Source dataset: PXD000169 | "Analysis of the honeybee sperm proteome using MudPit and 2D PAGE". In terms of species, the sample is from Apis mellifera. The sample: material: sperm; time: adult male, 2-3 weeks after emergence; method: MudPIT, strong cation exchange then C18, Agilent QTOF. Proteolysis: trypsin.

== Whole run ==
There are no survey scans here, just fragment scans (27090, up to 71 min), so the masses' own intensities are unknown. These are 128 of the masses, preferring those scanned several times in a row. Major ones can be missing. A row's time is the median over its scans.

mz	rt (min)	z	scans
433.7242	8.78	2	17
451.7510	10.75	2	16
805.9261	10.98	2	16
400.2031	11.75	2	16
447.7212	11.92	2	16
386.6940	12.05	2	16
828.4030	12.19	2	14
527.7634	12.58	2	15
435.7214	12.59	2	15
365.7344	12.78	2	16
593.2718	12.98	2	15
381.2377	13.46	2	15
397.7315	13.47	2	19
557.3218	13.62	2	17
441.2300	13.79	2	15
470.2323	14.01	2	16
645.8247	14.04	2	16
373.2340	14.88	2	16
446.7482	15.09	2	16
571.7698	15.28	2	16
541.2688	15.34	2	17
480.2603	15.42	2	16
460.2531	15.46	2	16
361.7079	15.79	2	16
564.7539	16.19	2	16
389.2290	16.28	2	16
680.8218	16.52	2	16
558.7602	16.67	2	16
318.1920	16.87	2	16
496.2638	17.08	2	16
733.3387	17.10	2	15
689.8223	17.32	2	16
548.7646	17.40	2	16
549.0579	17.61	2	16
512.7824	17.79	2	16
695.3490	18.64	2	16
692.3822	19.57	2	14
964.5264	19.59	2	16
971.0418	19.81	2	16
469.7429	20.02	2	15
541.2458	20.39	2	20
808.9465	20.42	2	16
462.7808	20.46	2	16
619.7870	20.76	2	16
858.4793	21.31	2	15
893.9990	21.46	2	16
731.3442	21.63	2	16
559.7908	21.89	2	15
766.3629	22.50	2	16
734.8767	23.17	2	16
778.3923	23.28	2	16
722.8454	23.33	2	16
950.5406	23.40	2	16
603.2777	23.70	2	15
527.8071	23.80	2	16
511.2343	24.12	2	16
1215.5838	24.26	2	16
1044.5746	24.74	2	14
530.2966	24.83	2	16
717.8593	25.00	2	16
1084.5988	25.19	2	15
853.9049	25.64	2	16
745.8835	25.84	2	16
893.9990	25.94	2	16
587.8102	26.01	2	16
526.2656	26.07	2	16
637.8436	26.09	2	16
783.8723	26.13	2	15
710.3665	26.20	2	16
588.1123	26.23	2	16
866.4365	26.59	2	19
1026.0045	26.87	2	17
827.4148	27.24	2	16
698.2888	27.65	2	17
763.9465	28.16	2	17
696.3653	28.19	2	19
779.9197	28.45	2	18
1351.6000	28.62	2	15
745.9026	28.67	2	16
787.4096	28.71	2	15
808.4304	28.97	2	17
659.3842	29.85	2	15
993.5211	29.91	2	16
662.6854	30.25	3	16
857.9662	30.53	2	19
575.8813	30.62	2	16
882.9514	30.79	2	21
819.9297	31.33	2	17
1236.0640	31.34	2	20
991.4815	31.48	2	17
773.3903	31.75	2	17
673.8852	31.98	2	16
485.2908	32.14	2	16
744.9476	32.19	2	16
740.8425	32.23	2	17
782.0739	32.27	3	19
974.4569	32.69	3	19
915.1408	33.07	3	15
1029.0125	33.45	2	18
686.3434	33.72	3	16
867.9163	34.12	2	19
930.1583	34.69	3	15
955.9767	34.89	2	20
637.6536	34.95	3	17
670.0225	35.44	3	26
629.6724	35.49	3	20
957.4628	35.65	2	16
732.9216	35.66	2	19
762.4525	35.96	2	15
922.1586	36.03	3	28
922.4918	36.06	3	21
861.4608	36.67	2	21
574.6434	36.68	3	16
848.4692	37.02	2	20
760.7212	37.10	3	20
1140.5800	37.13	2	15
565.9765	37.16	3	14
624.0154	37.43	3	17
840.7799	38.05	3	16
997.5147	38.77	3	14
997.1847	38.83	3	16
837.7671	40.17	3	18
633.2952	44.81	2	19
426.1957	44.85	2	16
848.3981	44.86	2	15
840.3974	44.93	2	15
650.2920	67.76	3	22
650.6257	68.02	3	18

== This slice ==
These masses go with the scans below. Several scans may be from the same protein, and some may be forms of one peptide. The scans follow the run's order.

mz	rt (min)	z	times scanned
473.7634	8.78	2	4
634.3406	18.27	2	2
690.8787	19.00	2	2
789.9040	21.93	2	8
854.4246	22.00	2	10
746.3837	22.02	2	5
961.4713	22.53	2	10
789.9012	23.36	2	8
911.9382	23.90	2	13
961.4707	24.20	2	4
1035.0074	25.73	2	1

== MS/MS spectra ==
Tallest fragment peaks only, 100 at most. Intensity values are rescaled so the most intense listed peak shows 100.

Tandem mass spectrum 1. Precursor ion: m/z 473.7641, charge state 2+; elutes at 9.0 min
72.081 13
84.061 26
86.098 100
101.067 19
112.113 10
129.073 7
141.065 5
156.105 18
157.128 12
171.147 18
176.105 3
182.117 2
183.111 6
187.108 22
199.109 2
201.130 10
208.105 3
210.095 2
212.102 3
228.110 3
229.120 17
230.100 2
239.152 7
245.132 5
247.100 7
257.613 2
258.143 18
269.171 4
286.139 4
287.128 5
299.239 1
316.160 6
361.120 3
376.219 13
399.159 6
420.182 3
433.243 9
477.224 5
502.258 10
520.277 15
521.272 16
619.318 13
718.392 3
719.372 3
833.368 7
Interpretation: LDVVSGTQK (very high)
From: Venom acid phosphatase Acph-1 (Q5BLY5)
Ions assigned: 72.081 is V immonium, 86.098 is L/I immonium, 187.108 is VS internal, 201.130 is a2, 229.120 is b2, 258.143 is y2-NH3, 376.219 is y3, 433.243 is y4, 502.258 is y5-H2O, 520.277 is y5, 718.392 is y7

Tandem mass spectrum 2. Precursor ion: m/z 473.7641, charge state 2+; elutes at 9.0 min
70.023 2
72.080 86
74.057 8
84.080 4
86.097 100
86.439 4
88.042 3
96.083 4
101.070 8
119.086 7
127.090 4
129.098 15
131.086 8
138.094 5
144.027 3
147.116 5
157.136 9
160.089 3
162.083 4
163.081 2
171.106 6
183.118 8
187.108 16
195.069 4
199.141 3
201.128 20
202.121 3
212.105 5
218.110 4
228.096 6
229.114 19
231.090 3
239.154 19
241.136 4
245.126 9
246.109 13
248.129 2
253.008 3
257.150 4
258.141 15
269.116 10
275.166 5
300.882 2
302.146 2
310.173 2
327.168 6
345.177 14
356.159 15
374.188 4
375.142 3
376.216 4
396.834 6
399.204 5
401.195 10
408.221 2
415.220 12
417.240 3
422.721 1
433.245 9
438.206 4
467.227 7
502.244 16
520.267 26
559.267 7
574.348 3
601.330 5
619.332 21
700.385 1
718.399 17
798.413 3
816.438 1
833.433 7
The same precursor as scan 1 and at about the same time. Recurring here: that scan's b2, y3, y4, y5 and y7.
Interpretation: LDVVSGTQK (very high)
From: Venom acid phosphatase Acph-1 (Q5BLY5)
Ions assigned: 72.080 is V immonium, 74.057 is T immonium, 84.080 is K-NH3 immonium, 86.097 is L/I immonium, 101.070 is Q immonium, 129.098 is y1-H2O, 147.116 is y1, 187.108 is VS internal, 199.141 is VV internal, 201.128 is a2, 228.096 is SGT-H2O internal, 229.114 is b2, 246.109 is SGT internal, 258.141 is y2-NH3, 275.166 is y2, 310.173 is y6^2+, 345.177 is VSGT internal, 376.216 is y3, 401.195 is DVVS internal, 408.221 is y8-H2O^2+, 415.220 is y4-H2O, 433.245 is y4, 502.244 is y5-H2O, 520.267 is y5, 601.330 is y6-H2O, 619.332 is y6, 700.385 is y7-H2O, 718.399 is y7, 833.433 is y8

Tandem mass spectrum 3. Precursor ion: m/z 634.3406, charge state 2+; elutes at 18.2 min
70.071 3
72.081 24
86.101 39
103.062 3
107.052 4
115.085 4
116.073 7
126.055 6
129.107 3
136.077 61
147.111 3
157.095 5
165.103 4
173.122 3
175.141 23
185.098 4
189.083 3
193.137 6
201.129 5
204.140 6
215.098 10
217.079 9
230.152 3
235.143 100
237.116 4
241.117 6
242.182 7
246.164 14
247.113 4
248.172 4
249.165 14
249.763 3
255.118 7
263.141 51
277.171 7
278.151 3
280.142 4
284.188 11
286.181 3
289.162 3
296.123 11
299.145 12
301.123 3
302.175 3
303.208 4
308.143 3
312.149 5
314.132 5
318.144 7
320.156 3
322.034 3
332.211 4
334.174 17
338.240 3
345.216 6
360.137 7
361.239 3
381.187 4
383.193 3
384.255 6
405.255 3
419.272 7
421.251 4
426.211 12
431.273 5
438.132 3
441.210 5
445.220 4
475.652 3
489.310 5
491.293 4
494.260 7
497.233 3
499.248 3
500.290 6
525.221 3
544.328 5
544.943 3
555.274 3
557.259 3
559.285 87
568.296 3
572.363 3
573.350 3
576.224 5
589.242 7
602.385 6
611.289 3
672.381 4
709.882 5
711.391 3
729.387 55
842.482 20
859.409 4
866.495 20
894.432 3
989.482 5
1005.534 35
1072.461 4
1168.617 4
Interpretation: VYYLGIPSEAR (very high)
From: Venom acid phosphatase Acph-1 (Q5BLY5)
Ions assigned: 72.081 is V immonium, 136.077 is Y immonium, 235.143 is a2, 246.164 is y2, 263.141 is b2, 280.142 is y5^2+, 296.123 is PSE-H2O internal, 314.132 is PSE internal, 334.174 is YLG internal, 426.211 is b3, 445.220 is y4-NH3, 494.260 is y9-H2O^2+, 559.285 is y5, 672.381 is y6, 711.391 is y7-H2O, 729.387 is y7, 842.482 is y8, 1005.534 is y9, 1168.617 is y10

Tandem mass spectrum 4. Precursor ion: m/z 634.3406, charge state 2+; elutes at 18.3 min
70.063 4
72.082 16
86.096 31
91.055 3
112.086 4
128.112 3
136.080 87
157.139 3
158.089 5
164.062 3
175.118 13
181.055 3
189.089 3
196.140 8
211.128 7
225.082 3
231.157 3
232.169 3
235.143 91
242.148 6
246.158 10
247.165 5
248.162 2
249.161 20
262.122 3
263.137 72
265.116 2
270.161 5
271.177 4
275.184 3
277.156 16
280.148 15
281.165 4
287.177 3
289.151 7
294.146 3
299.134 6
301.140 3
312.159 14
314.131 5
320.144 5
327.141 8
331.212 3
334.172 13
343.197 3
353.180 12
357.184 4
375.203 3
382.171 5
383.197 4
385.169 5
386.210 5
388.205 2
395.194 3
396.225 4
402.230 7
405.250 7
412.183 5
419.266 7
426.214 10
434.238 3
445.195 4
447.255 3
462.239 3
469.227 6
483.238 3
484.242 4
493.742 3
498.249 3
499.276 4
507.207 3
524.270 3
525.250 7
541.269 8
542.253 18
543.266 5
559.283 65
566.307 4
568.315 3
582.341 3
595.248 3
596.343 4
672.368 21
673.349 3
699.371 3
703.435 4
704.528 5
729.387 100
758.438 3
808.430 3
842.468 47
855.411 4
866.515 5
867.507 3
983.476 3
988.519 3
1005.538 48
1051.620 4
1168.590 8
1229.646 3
The same precursor as scan 3 and at about the same time. The peaks in common include that scan's b3, y2, y5, y5^2+, y6, y7, y8 and y9.
Interpretation: VYYLGIPSEAR (very high)
From: Venom acid phosphatase Acph-1 (Q5BLY5)
Ions assigned: 70.063 is P immonium, 72.082 is V immonium, 86.096 is L/I immonium, 112.086 is R-NH3 immonium, 158.089 is y1-NH3, 175.118 is y1, 235.143 is a2, 246.158 is y2, 249.161 is YL-CO internal, 263.137 is b2, 277.156 is YL internal, 280.148 is y5^2+, 314.131 is PSE internal, 334.172 is YLG internal, 357.184 is y3-H2O, 375.203 is y3, 385.169 is PSEA internal, 426.214 is b3, 445.195 is y4-NH3, 447.255 is YLGI internal, 462.239 is y4, 541.269 is y5-H2O, 542.253 is y5-NH3, 559.283 is y5, 672.368 is y6, 729.387 is y7, 842.468 is y8, 988.519 is y9-NH3, 1005.538 is y9, 1168.590 is y10

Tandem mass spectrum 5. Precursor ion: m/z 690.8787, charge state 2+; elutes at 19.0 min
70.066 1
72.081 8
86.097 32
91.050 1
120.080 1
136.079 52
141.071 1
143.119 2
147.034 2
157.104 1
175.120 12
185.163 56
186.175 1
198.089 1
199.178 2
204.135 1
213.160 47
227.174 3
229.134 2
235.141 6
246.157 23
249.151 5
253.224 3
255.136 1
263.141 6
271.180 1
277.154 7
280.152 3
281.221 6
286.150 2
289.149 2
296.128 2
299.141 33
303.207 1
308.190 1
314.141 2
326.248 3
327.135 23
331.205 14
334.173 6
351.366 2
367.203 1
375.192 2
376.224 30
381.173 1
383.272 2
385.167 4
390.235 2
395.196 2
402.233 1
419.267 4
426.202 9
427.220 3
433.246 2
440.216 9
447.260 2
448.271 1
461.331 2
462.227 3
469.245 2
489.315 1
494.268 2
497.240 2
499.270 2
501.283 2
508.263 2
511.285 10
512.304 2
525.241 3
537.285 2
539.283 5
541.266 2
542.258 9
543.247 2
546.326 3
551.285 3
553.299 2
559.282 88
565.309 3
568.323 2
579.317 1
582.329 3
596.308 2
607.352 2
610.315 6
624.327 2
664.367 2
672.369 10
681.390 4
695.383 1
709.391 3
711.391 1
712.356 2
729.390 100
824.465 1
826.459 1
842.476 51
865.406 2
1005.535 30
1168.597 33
Compared with scan 3, this peptide measures about 113.08 Da heavier. Shared peaks include scan 3's y2, y5, y6, y7, y8, y9 and y10. Moved by the same mass: that scan's b2 to 376.224 (b3 here), b3 to 539.283 (b4 here).
Interpretation: IVYYLGIPSEAR (very high)
From: Venom acid phosphatase Acph-1 (Q5BLY5)
Ions assigned: 70.066 is P immonium, 72.081 is V immonium, 86.097 is L/I immonium, 136.079 is Y immonium, 175.120 is y1, 185.163 is a2, 213.160 is b2, 229.134 is y2-NH3, 235.141 is VY-CO internal, 246.157 is y2, 263.141 is VY internal, 277.154 is YL internal, 299.141 is YY-CO internal, 327.135 is YY internal, 334.173 is YLG internal, 375.192 is y3, 376.224 is b3, 385.167 is PSEA internal, 426.202 is VYY internal, 427.220 is IPSE internal, 440.216 is YYL internal, 447.260 is YLGI internal, 462.227 is y4, 494.268 is y9-H2O^2+, 497.240 is YYLG internal, 511.285 is a4, 539.283 is b4, 541.266 is y5-H2O, 542.258 is y5-NH3, 559.282 is y5, 672.369 is y6, 681.390 is a6, 709.391 is b6, 711.391 is y7-H2O, 712.356 is y7-NH3, 729.390 is y7, 824.465 is y8-H2O, 842.476 is y8, 1005.535 is y9, 1168.597 is y10

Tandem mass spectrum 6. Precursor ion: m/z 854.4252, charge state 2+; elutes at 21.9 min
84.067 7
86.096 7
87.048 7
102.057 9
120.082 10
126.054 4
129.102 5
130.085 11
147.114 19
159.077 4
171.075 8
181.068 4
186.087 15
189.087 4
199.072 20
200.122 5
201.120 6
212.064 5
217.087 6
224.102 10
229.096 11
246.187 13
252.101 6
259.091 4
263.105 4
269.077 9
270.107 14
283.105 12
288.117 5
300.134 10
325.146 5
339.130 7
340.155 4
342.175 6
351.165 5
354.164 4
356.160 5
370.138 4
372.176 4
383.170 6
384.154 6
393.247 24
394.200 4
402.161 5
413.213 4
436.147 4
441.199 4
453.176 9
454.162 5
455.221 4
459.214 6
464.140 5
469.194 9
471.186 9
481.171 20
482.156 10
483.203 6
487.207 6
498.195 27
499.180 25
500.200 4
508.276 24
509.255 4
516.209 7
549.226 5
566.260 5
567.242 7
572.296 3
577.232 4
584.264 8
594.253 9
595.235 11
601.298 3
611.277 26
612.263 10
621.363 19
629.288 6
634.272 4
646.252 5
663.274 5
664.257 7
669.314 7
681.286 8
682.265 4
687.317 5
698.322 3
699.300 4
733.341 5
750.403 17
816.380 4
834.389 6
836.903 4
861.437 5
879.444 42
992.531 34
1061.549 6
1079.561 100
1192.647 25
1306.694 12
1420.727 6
Interpretation: ESANNLSIEELDFVK (very high)
From: Venom acid phosphatase Acph-1 (Q5BLY5)
Ions assigned: 86.096 is L/I immonium, 102.057 is a1, 120.082 is F immonium, 129.102 is y1-H2O, 130.085 is y1-NH3, 147.114 is y1, 159.077 is SA internal, 186.087 is AN internal, 189.087 is a2, 199.072 is b2-H2O, 201.120 is LS internal, 229.096 is NN internal, 259.091 is EE internal, 263.105 is DF internal, 270.107 is b3-H2O, 288.117 is b3, 300.134 is ANN internal, 342.175 is NNL internal, 354.164 is IEE-H2O internal, 372.176 is IEE internal, 384.154 is b4-H2O, 393.247 is y3, 402.161 is b4, 413.213 is ANNL internal, 459.214 is SIEE internal, 487.207 is EELD internal, 498.195 is b5-H2O, 499.180 is b5-NH3, 508.276 is y4, 516.209 is b5, 601.298 is a6, 611.277 is b6-H2O, 612.263 is b6-NH3, 621.363 is y5, 629.288 is b6, 698.322 is b7-H2O, 699.300 is b7-NH3, 750.403 is y6, 861.437 is y7-H2O, 879.444 is y7, 992.531 is y8, 1061.549 is y9-H2O, 1079.561 is y9, 1192.647 is y10, 1306.694 is y11, 1420.727 is y12

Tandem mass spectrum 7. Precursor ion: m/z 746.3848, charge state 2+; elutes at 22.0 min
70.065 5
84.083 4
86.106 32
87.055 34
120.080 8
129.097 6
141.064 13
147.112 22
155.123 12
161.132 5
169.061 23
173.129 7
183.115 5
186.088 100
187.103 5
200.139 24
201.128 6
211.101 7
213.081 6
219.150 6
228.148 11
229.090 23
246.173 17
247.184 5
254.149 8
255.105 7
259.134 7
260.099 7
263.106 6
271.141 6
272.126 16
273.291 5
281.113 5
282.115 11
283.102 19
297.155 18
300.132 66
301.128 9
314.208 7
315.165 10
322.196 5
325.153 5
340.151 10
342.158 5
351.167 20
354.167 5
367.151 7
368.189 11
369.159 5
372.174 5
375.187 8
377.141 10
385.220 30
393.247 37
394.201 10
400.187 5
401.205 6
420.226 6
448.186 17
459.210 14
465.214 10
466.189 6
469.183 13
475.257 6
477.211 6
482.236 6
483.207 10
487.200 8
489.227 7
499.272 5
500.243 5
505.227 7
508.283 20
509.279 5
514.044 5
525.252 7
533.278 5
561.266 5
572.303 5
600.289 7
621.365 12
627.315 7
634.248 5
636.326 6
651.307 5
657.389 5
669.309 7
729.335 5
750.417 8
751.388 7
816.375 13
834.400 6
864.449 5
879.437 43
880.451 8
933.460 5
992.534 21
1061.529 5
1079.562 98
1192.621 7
Against scan 6, this peptide measures about 216.08 Da lighter. Recurring here: scan 6's y3, y4, y5, y6, y7, y8, y9 and y10. Moved by the same mass: scan 6's b5 to 300.132 (b3 here).
Interpretation: ANNLSIEELDFVK (very high)
From: Venom acid phosphatase Acph-1 (Q5BLY5)
Ions assigned: 84.083 is K-NH3 immonium, 87.055 is N immonium, 120.080 is F immonium, 147.112 is y1, 169.061 is b2-NH3, 186.088 is b2, 229.090 is NN internal, 246.173 is y2, 263.106 is DF internal, 272.126 is a3, 282.115 is b3-H2O, 283.102 is b3-NH3, 297.155 is NLS-H2O internal, 300.132 is b3, 314.208 is LSI internal, 315.165 is NLS internal, 354.167 is IEE-H2O internal, 372.174 is IEE internal, 393.247 is y3, 459.210 is SIEE internal, 475.257 is LDFV internal, 482.236 is b5-H2O, 483.207 is b5-NH3, 487.200 is EELD internal, 500.243 is b5, 505.227 is ELDF internal, 508.283 is y4, 509.279 is y4 isotope, 621.365 is y5, 750.417 is y6, 879.437 is y7, 880.451 is y7 isotope, 992.534 is y8, 1061.529 is y9-H2O, 1079.562 is y9, 1192.621 is y10

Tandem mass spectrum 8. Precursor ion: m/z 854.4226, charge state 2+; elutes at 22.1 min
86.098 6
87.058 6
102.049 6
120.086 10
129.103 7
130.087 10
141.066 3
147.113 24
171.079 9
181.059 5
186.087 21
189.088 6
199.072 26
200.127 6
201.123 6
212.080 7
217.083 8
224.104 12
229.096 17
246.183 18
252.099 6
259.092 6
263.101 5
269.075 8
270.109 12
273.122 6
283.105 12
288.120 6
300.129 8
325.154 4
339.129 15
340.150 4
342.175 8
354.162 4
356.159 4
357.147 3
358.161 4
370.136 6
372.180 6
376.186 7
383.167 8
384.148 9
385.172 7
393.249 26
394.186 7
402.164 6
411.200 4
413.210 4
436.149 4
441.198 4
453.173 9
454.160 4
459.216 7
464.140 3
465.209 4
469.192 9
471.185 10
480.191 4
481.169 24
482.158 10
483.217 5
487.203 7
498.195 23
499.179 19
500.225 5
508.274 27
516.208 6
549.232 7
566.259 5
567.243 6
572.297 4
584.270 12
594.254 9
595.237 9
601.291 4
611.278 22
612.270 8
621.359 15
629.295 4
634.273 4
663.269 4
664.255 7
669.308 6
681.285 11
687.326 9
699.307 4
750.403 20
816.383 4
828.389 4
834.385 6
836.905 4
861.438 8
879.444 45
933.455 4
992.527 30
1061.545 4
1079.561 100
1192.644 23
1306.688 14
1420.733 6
Same precursor as scan 6 and at about the same time. The peaks in common include scan 6's y5, y6, y7, y8, y9, y10, y11 and y12.
Interpretation: ESANNLSIEELDFVK (very high)
From: Venom acid phosphatase Acph-1 (Q5BLY5)
Ions assigned: 86.098 is L/I immonium, 87.058 is N immonium, 129.103 is y1-H2O, 130.087 is y1-NH3, 147.113 is y1, 186.087 is AN internal, 189.088 is a2, 199.072 is b2-H2O, 201.123 is LS internal, 217.083 is b2, 229.096 is NN internal, 246.183 is y2, 259.092 is EE internal, 263.101 is DF internal, 270.109 is b3-H2O, 273.122 is SAN internal, 288.120 is b3, 300.129 is ANN internal, 340.150 is ELD-H2O internal, 342.175 is NNL internal, 354.162 is IEE-H2O internal, 358.161 is ELD internal, 372.180 is IEE internal, 376.186 is LDF internal, 384.148 is b4-H2O, 393.249 is y3, 402.164 is b4, 413.210 is ANNL internal, 487.203 is EELD internal, 498.195 is b5-H2O, 499.179 is b5-NH3, 508.274 is y4, 516.208 is b5, 601.291 is a6, 611.278 is b6-H2O, 612.270 is b6-NH3, 621.359 is y5, 629.295 is b6, 750.403 is y6, 861.438 is y7-H2O, 879.444 is y7, 992.527 is y8, 1061.545 is y9-H2O, 1079.561 is y9, 1192.644 is y10, 1306.688 is y11, 1420.733 is y12

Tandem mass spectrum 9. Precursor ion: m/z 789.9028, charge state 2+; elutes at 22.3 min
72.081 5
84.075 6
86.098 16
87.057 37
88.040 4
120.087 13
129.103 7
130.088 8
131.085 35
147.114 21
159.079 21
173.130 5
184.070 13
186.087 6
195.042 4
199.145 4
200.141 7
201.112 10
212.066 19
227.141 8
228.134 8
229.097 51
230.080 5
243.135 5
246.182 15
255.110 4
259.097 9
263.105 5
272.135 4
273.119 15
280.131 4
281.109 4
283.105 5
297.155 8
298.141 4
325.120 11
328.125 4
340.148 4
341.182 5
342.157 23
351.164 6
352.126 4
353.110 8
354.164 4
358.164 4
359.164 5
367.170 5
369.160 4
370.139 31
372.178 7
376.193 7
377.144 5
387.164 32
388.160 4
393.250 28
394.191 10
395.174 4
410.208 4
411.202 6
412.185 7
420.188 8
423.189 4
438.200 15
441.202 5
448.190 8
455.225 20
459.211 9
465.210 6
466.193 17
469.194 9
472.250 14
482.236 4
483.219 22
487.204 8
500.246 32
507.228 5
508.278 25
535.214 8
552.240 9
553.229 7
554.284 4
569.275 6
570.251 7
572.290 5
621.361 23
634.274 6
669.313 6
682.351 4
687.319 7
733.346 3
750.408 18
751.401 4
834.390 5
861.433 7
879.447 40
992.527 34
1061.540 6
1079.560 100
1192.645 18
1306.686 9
Against scan 7, the neutral mass is about 87.04 Da heavier. The peaks in common include that scan's y3, y4, y5, y6, y7, y8, y9 and y10. Shifted by that mass: scan 7's b2 to 273.119 (b3 here), b3 to 387.164 (b4 here).
Interpretation: SANNLSIEELDFVK (very high)
From: Venom acid phosphatase Acph-1 (Q5BLY5)
Ions assigned: 72.081 is V immonium, 86.098 is L/I immonium, 87.057 is N immonium, 88.040 is D immonium, 129.103 is y1-H2O, 130.088 is y1-NH3, 131.085 is a2, 147.114 is y1, 159.079 is b2, 186.087 is AN internal, 200.141 is NL-CO internal, 228.134 is NL internal, 229.097 is NN internal, 243.135 is IE internal, 246.182 is y2, 255.110 is b3-H2O, 259.097 is EE internal, 263.105 is DF internal, 273.119 is b3, 340.148 is ELD-H2O internal, 354.164 is IEE-H2O internal, 358.164 is ELD internal, 359.164 is a4, 370.139 is b4-NH3, 372.178 is IEE internal, 376.193 is LDF internal, 387.164 is b4, 393.250 is y3, 459.211 is SIEE internal, 472.250 is a5, 482.236 is b5-H2O, 483.219 is b5-NH3, 487.204 is EELD internal, 500.246 is b5, 508.278 is y4, 569.275 is b6-H2O, 570.251 is b6-NH3, 621.361 is y5, 682.351 is b7-H2O, 750.408 is y6, 751.401 is y6 isotope, 861.433 is y7-H2O, 879.447 is y7, 992.527 is y8, 1061.540 is y9-H2O, 1079.560 is y9, 1192.645 is y10, 1306.686 is y11

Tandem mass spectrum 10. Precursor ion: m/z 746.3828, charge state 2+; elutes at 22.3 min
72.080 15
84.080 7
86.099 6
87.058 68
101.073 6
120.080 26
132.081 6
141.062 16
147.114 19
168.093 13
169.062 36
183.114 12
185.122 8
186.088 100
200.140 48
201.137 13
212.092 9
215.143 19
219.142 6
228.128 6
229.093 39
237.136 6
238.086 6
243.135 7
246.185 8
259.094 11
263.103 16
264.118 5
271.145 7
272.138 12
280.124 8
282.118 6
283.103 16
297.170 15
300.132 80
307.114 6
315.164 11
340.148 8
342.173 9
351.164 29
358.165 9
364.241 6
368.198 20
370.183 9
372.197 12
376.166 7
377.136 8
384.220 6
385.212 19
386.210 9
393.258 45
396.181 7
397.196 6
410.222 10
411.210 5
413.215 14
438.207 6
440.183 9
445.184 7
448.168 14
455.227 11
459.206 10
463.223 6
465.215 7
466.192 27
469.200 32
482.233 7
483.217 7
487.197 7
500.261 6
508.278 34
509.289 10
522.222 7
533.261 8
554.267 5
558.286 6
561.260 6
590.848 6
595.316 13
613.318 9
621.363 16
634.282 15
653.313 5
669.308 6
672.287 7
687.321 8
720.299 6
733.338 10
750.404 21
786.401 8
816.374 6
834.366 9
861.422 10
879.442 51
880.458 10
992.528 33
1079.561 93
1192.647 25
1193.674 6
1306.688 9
The same precursor as scan 7 and at about the same time. Recurring here: that scan's y3, y4, y5, y6, y7, y8, y9 and y10.
Interpretation: ANNLSIEELDFVK (very high)
From: Venom acid phosphatase Acph-1 (Q5BLY5)
Ions assigned: 72.080 is V immonium, 84.080 is K-NH3 immonium, 86.099 is L/I immonium, 87.058 is N immonium, 120.080 is F immonium, 147.114 is y1, 169.062 is b2-NH3, 186.088 is b2, 215.143 is IE-CO internal, 229.093 is NN internal, 243.135 is IE internal, 246.185 is y2, 259.094 is EE internal, 263.103 is DF internal, 272.138 is a3, 282.118 is b3-H2O, 283.103 is b3-NH3, 300.132 is b3, 315.164 is NLS internal, 340.148 is ELD-H2O internal, 342.173 is NNL internal, 358.165 is ELD internal, 393.258 is y3, 396.181 is b4-NH3, 413.215 is b4, 459.206 is SIEE internal, 482.233 is b5-H2O, 483.217 is b5-NH3, 487.197 is EELD internal, 508.278 is y4, 509.289 is y4 isotope, 595.316 is b6-H2O, 621.363 is y5, 750.404 is y6, 861.422 is y7-H2O, 879.442 is y7, 880.458 is y7 isotope, 992.528 is y8, 1079.561 is y9, 1192.647 is y10, 1306.688 is y11

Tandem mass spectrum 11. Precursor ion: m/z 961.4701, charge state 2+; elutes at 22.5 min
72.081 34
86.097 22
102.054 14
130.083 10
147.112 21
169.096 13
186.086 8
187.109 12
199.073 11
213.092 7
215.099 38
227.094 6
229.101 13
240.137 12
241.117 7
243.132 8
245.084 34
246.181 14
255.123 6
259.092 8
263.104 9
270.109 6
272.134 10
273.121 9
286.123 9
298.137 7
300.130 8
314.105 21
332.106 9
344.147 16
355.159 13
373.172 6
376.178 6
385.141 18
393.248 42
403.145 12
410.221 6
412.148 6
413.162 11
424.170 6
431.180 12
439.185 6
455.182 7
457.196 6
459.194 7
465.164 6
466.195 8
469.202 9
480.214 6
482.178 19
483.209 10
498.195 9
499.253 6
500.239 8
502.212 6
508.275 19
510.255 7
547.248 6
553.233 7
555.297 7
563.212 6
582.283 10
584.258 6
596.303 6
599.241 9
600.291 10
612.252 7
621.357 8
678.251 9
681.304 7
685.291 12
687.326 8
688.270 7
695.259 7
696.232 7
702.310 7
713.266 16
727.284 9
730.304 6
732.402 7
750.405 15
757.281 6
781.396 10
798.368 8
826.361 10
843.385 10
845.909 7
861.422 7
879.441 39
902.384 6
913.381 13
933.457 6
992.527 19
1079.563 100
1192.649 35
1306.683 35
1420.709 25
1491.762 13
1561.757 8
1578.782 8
Relative to scan 6, the neutral mass is about 214.09 Da heavier. Shared peaks include that scan's y5, y6, y7, y8, y9, y10, y11 and y12. Shifted by that mass: that scan's b3 to 502.212 (b5 here), b5 to 730.304 (b7 here), b6 to 843.385 (b8 here).
Interpretation: VDESANNLSIEELDFVK (very high)
From: Venom acid phosphatase Acph-1 (Q5BLY5)
Ions assigned: 72.081 is V immonium, 86.097 is L/I immonium, 102.054 is E immonium, 130.083 is y1-NH3, 147.112 is y1, 186.086 is AN internal, 187.109 is a2, 215.099 is b2, 243.132 is IE internal, 246.181 is y2, 259.092 is EE internal, 263.104 is DF internal, 273.121 is SAN internal, 300.130 is ANN internal, 332.106 is DES internal, 344.147 is b3, 393.248 is y3, 403.145 is DESA internal, 413.162 is b4-H2O, 431.180 is b4, 502.212 is b5, 508.275 is y4, 621.357 is y5, 702.310 is a7, 713.266 is b7-NH3, 730.304 is b7, 732.402 is y6-H2O, 750.405 is y6, 781.396 is y14-NH3^2+, 826.361 is b8-NH3, 843.385 is b8, 845.909 is y15-NH3^2+, 861.422 is y7-H2O, 879.441 is y7, 913.381 is b9-NH3, 992.527 is y8, 1079.563 is y9, 1192.649 is y10, 1306.683 is y11, 1420.709 is y12, 1491.762 is y13, 1561.757 is y14-NH3, 1578.782 is y14

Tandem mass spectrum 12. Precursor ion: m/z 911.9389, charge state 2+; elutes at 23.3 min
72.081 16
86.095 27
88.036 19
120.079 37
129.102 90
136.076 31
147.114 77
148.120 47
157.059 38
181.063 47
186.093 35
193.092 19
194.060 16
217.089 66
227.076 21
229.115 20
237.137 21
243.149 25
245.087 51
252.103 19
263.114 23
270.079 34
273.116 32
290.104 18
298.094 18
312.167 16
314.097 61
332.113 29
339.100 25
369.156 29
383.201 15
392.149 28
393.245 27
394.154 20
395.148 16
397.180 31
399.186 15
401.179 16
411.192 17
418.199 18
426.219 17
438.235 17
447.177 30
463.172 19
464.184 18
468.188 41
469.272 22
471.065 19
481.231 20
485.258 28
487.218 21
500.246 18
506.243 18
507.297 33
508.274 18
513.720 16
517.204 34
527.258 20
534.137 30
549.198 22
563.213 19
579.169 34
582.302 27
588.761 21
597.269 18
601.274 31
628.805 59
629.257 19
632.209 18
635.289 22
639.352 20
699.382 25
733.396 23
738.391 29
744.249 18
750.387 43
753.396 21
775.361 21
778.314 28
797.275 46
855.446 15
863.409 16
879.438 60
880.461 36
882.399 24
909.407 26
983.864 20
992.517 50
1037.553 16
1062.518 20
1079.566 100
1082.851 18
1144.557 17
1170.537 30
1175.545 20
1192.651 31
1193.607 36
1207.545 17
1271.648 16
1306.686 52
Against scan 11, the neutral mass is about 99.06 Da lighter. The peaks in common include that scan's y3, y4, y6, y7, y8, y9, y10 and y11. Shifted by that mass: scan 11's b4 to 332.113 (b3 here).
Interpretation: DESANNLSIEELDFVK (very high)
From: Venom acid phosphatase Acph-1 (Q5BLY5)
Ions assigned: 72.081 is V immonium, 86.095 is L/I immonium, 120.079 is F immonium, 129.102 is y1-H2O, 147.114 is y1, 217.089 is a2, 273.116 is SAN internal, 314.097 is b3-H2O, 332.113 is b3, 393.245 is y3, 485.258 is IEEL internal, 508.274 is y4, 517.204 is b5, 733.396 is y6-NH3, 750.387 is y6, 879.438 is y7, 992.517 is y8, 1062.518 is y9-NH3, 1079.566 is y9, 1192.651 is y10, 1306.686 is y11

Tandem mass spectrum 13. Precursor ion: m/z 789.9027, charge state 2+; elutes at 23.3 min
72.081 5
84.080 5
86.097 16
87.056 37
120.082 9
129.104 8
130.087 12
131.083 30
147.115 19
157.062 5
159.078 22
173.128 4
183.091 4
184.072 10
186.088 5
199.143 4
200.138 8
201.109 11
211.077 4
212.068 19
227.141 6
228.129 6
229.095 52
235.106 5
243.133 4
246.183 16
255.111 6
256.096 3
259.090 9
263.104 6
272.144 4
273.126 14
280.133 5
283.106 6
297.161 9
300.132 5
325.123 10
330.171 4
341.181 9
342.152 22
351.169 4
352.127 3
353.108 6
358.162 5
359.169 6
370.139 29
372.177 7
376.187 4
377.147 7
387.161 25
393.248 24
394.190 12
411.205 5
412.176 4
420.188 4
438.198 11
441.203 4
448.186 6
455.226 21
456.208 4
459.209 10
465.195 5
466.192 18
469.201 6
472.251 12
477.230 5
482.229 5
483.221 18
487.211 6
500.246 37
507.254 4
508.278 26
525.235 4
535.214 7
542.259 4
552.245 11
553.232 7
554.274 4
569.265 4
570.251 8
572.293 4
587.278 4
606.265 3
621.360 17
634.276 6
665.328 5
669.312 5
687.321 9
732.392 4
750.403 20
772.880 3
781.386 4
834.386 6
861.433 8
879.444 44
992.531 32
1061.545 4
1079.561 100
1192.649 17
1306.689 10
Same precursor as scan 9. The peaks in common include that scan's y4, y5, y6, y7, y8, y9, y10 and y11.
Interpretation: SANNLSIEELDFVK (very high)
From: Venom acid phosphatase Acph-1 (Q5BLY5)
Ions assigned: 72.081 is V immonium, 84.080 is K-NH3 immonium, 86.097 is L/I immonium, 87.056 is N immonium, 120.082 is F immonium, 129.104 is y1-H2O, 130.087 is y1-NH3, 131.083 is a2, 147.115 is y1, 159.078 is b2, 186.088 is AN internal, 229.095 is NN internal, 235.106 is DF-CO internal, 243.133 is IE internal, 246.183 is y2, 255.111 is b3-H2O, 256.096 is b3-NH3, 259.090 is EE internal, 263.104 is DF internal, 300.132 is ANN internal, 330.171 is SIE internal, 358.162 is ELD internal, 359.169 is a4, 370.139 is b4-NH3, 372.177 is IEE internal, 376.187 is LDF internal, 387.161 is b4, 393.248 is y3, 459.209 is SIEE internal, 472.251 is a5, 482.229 is b5-H2O, 483.221 is b5-NH3, 487.211 is EELD internal, 500.246 is b5, 508.278 is y4, 569.265 is b6-H2O, 570.251 is b6-NH3, 587.278 is b6, 621.360 is y5, 732.392 is y6-H2O, 750.403 is y6, 781.386 is precursor-NH3^2+, 861.433 is y7-H2O, 879.444 is y7, 992.531 is y8, 1061.545 is y9-H2O, 1079.561 is y9, 1192.649 is y10, 1306.689 is y11

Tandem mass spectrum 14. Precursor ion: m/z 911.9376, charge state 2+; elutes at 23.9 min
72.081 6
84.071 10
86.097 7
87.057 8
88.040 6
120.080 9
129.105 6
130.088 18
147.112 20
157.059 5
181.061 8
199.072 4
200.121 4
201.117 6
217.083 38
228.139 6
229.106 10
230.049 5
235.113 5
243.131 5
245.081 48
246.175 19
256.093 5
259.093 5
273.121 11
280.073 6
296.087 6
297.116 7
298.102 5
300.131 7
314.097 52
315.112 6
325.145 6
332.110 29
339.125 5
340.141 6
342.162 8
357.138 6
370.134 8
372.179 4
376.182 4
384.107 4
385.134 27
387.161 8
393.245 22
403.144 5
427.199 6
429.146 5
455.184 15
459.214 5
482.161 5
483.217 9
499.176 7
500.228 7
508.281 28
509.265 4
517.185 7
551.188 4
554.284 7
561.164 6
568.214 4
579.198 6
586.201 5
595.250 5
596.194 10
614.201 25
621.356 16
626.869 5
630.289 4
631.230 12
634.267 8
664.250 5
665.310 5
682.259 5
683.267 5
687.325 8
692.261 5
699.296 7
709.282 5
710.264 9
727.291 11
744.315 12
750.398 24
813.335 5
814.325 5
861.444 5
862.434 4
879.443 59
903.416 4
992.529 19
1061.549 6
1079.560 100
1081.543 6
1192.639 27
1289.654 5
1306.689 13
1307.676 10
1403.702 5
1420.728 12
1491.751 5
The same precursor as scan 12. Shared peaks include scan 12's y3, y4, y6, y7, y8, y9, y10 and y11.
Interpretation: DESANNLSIEELDFVK (very high)
From: Venom acid phosphatase Acph-1 (Q5BLY5)
Ions assigned: 72.081 is V immonium, 86.097 is L/I immonium, 87.057 is N immonium, 88.040 is a1, 120.080 is F immonium, 129.105 is y1-H2O, 130.088 is y1-NH3, 147.112 is y1, 217.083 is a2, 243.131 is IE internal, 245.081 is b2, 246.175 is y2, 259.093 is EE internal, 273.121 is SAN internal, 300.131 is ANN internal, 314.097 is b3-H2O, 332.110 is b3, 372.179 is IEE internal, 376.182 is LDF internal, 385.134 is b4-H2O, 387.161 is SANN internal, 393.245 is y3, 403.144 is b4, 459.214 is SIEE internal, 499.176 is b5-H2O, 508.281 is y4, 517.185 is b5, 614.201 is b6-NH3, 621.356 is y5, 631.230 is b6, 727.291 is b7-NH3, 744.315 is b7, 750.398 is y6, 813.335 is b8-H2O, 814.325 is b8-NH3, 861.444 is y7-H2O, 862.434 is y7-NH3, 879.443 is y7, 903.416 is precursor-NH3^2+, 992.529 is y8, 1061.549 is y9-H2O, 1079.560 is y9, 1192.639 is y10, 1289.654 is y11-NH3, 1306.689 is y11, 1307.676 is y11 isotope, 1403.702 is y12-NH3, 1420.728 is y12, 1491.751 is y13

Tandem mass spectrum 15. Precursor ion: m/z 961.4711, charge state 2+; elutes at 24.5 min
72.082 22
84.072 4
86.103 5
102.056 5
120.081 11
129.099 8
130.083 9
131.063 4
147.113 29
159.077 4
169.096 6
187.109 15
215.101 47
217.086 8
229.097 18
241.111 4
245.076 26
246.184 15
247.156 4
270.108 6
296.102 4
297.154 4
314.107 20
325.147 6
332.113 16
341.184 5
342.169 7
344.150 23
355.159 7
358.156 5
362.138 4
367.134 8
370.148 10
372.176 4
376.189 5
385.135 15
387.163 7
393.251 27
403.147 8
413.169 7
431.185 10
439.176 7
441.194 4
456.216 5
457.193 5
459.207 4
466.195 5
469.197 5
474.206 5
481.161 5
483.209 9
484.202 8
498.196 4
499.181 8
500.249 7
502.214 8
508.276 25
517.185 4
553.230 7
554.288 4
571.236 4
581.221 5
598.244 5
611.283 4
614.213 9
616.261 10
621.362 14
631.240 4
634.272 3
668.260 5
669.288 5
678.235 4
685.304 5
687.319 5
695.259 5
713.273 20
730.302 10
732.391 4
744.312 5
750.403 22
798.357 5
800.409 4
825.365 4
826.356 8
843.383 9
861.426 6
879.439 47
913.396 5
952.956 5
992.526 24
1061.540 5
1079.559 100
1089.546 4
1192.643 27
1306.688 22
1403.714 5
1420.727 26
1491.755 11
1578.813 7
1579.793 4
Same precursor as scan 11, but 2 min later. Recurring here: scan 11's y7, y8, y9, y10, y11, y12, y13 and y14.
Interpretation: VDESANNLSIEELDFVK (very high)
From: Venom acid phosphatase Acph-1 (Q5BLY5)
Ions assigned: 72.082 is V immonium, 102.056 is E immonium, 120.081 is F immonium, 129.099 is y1-H2O, 130.083 is y1-NH3, 147.113 is y1, 159.077 is SA internal, 187.109 is a2, 215.101 is b2, 229.097 is NN internal, 245.076 is DE internal, 246.184 is y2, 332.113 is DES internal, 344.150 is b3, 358.156 is ELD internal, 372.176 is IEE internal, 376.189 is LDF internal, 387.163 is SANN internal, 393.251 is y3, 403.147 is DESA internal, 413.169 is b4-H2O, 431.185 is b4, 459.207 is SIEE internal, 484.202 is b5-H2O, 502.214 is b5, 508.276 is y4, 598.244 is b6-H2O, 616.261 is b6, 621.362 is y5, 713.273 is b7-NH3, 730.302 is b7, 732.391 is y6-H2O, 750.403 is y6, 825.365 is b8-H2O, 826.356 is b8-NH3, 843.383 is b8, 861.426 is y7-H2O, 879.439 is y7, 913.396 is b9-NH3, 952.956 is precursor-NH3^2+, 992.526 is y8, 1061.540 is y9-H2O, 1079.559 is y9, 1192.643 is y10, 1306.688 is y11, 1403.714 is y12-NH3, 1420.727 is y12, 1491.755 is y13, 1578.813 is y14, 1579.793 is y14 isotope

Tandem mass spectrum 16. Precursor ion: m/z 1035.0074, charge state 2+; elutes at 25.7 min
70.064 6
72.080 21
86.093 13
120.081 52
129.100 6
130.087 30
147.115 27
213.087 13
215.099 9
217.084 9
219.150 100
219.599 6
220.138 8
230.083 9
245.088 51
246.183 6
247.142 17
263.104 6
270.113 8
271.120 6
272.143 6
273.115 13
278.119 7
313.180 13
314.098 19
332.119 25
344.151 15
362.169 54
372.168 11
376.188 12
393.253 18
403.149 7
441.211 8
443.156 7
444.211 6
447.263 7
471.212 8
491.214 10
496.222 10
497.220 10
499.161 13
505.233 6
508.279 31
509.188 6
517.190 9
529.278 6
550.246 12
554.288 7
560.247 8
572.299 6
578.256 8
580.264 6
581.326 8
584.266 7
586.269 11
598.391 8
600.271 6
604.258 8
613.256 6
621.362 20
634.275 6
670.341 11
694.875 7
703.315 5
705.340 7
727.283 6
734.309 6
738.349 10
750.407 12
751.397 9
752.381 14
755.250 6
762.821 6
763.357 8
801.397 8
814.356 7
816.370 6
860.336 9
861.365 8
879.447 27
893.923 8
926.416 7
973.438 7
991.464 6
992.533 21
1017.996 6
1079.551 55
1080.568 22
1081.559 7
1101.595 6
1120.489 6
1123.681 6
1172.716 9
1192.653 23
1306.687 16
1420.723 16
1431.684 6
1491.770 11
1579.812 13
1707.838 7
Relative to scan 15, the neutral mass is about 147.07 Da heavier. Shared peaks include scan 15's y6, y7, y8, y9, y10, y11, y12 and y13. Shifted by that mass: that scan's b2 to 362.169 (b3 here), b3 to 491.214 (b4 here), b4 to 578.256 (b5 here).
Interpretation: FVDESANNLSIEELDFVK (very high)
From: Venom acid phosphatase Acph-1 (Q5BLY5)
Ions assigned: 72.080 is V immonium, 86.093 is L/I immonium, 120.081 is F immonium, 129.100 is y1-H2O, 130.087 is y1-NH3, 147.115 is y1, 215.099 is VD internal, 217.084 is ES internal, 219.150 is a2, 246.183 is y2, 247.142 is b2, 263.104 is DF internal, 273.115 is SAN internal, 344.151 is b3-H2O, 362.169 is b3, 376.188 is LDF internal, 393.253 is y3, 403.149 is DESA internal, 491.214 is b4, 505.233 is ELDF internal, 508.279 is y4, 550.246 is a5, 560.247 is b5-H2O, 578.256 is b5, 621.362 is y5, 750.407 is y6, 860.336 is b8-NH3, 879.447 is y7, 973.438 is b9-NH3, 992.533 is y8, 1079.551 is y9, 1080.568 is y9 isotope, 1081.559 is y9 2nd isotope, 1192.653 is y10, 1306.687 is y11, 1420.723 is y12, 1491.770 is y13, 1707.838 is y15

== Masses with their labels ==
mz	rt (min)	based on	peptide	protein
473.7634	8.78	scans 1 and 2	LDVVSGTQK	Venom acid phosphatase Acph-1 (Q5BLY5)
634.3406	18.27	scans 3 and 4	VYYLGIPSEAR	Venom acid phosphatase Acph-1 (Q5BLY5)
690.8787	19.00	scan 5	IVYYLGIPSEAR	Venom acid phosphatase Acph-1 (Q5BLY5)
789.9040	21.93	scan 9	SANNLSIEELDFVK	Venom acid phosphatase Acph-1 (Q5BLY5)
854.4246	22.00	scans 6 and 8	ESANNLSIEELDFVK	Venom acid phosphatase Acph-1 (Q5BLY5)
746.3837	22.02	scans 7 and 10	ANNLSIEELDFVK	Venom acid phosphatase Acph-1 (Q5BLY5)
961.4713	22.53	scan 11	VDESANNLSIEELDFVK	Venom acid phosphatase Acph-1 (Q5BLY5)
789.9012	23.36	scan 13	SANNLSIEELDFVK	Venom acid phosphatase Acph-1 (Q5BLY5)
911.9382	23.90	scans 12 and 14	DESANNLSIEELDFVK	Venom acid phosphatase Acph-1 (Q5BLY5)
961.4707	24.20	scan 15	VDESANNLSIEELDFVK	Venom acid phosphatase Acph-1 (Q5BLY5)
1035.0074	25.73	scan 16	FVDESANNLSIEELDFVK	Venom acid phosphatase Acph-1 (Q5BLY5)

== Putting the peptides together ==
- Scans 1, 2, 3, 4, 5, 6, 7, 8, 9, 10, 11, 12, 13, 14, 15 and 16: 9 peptides of Venom acid phosphatase Acph-1 (Q5BLY5). These scans cover residues 253-261, 312-323 and 359-376 of its 388 residues.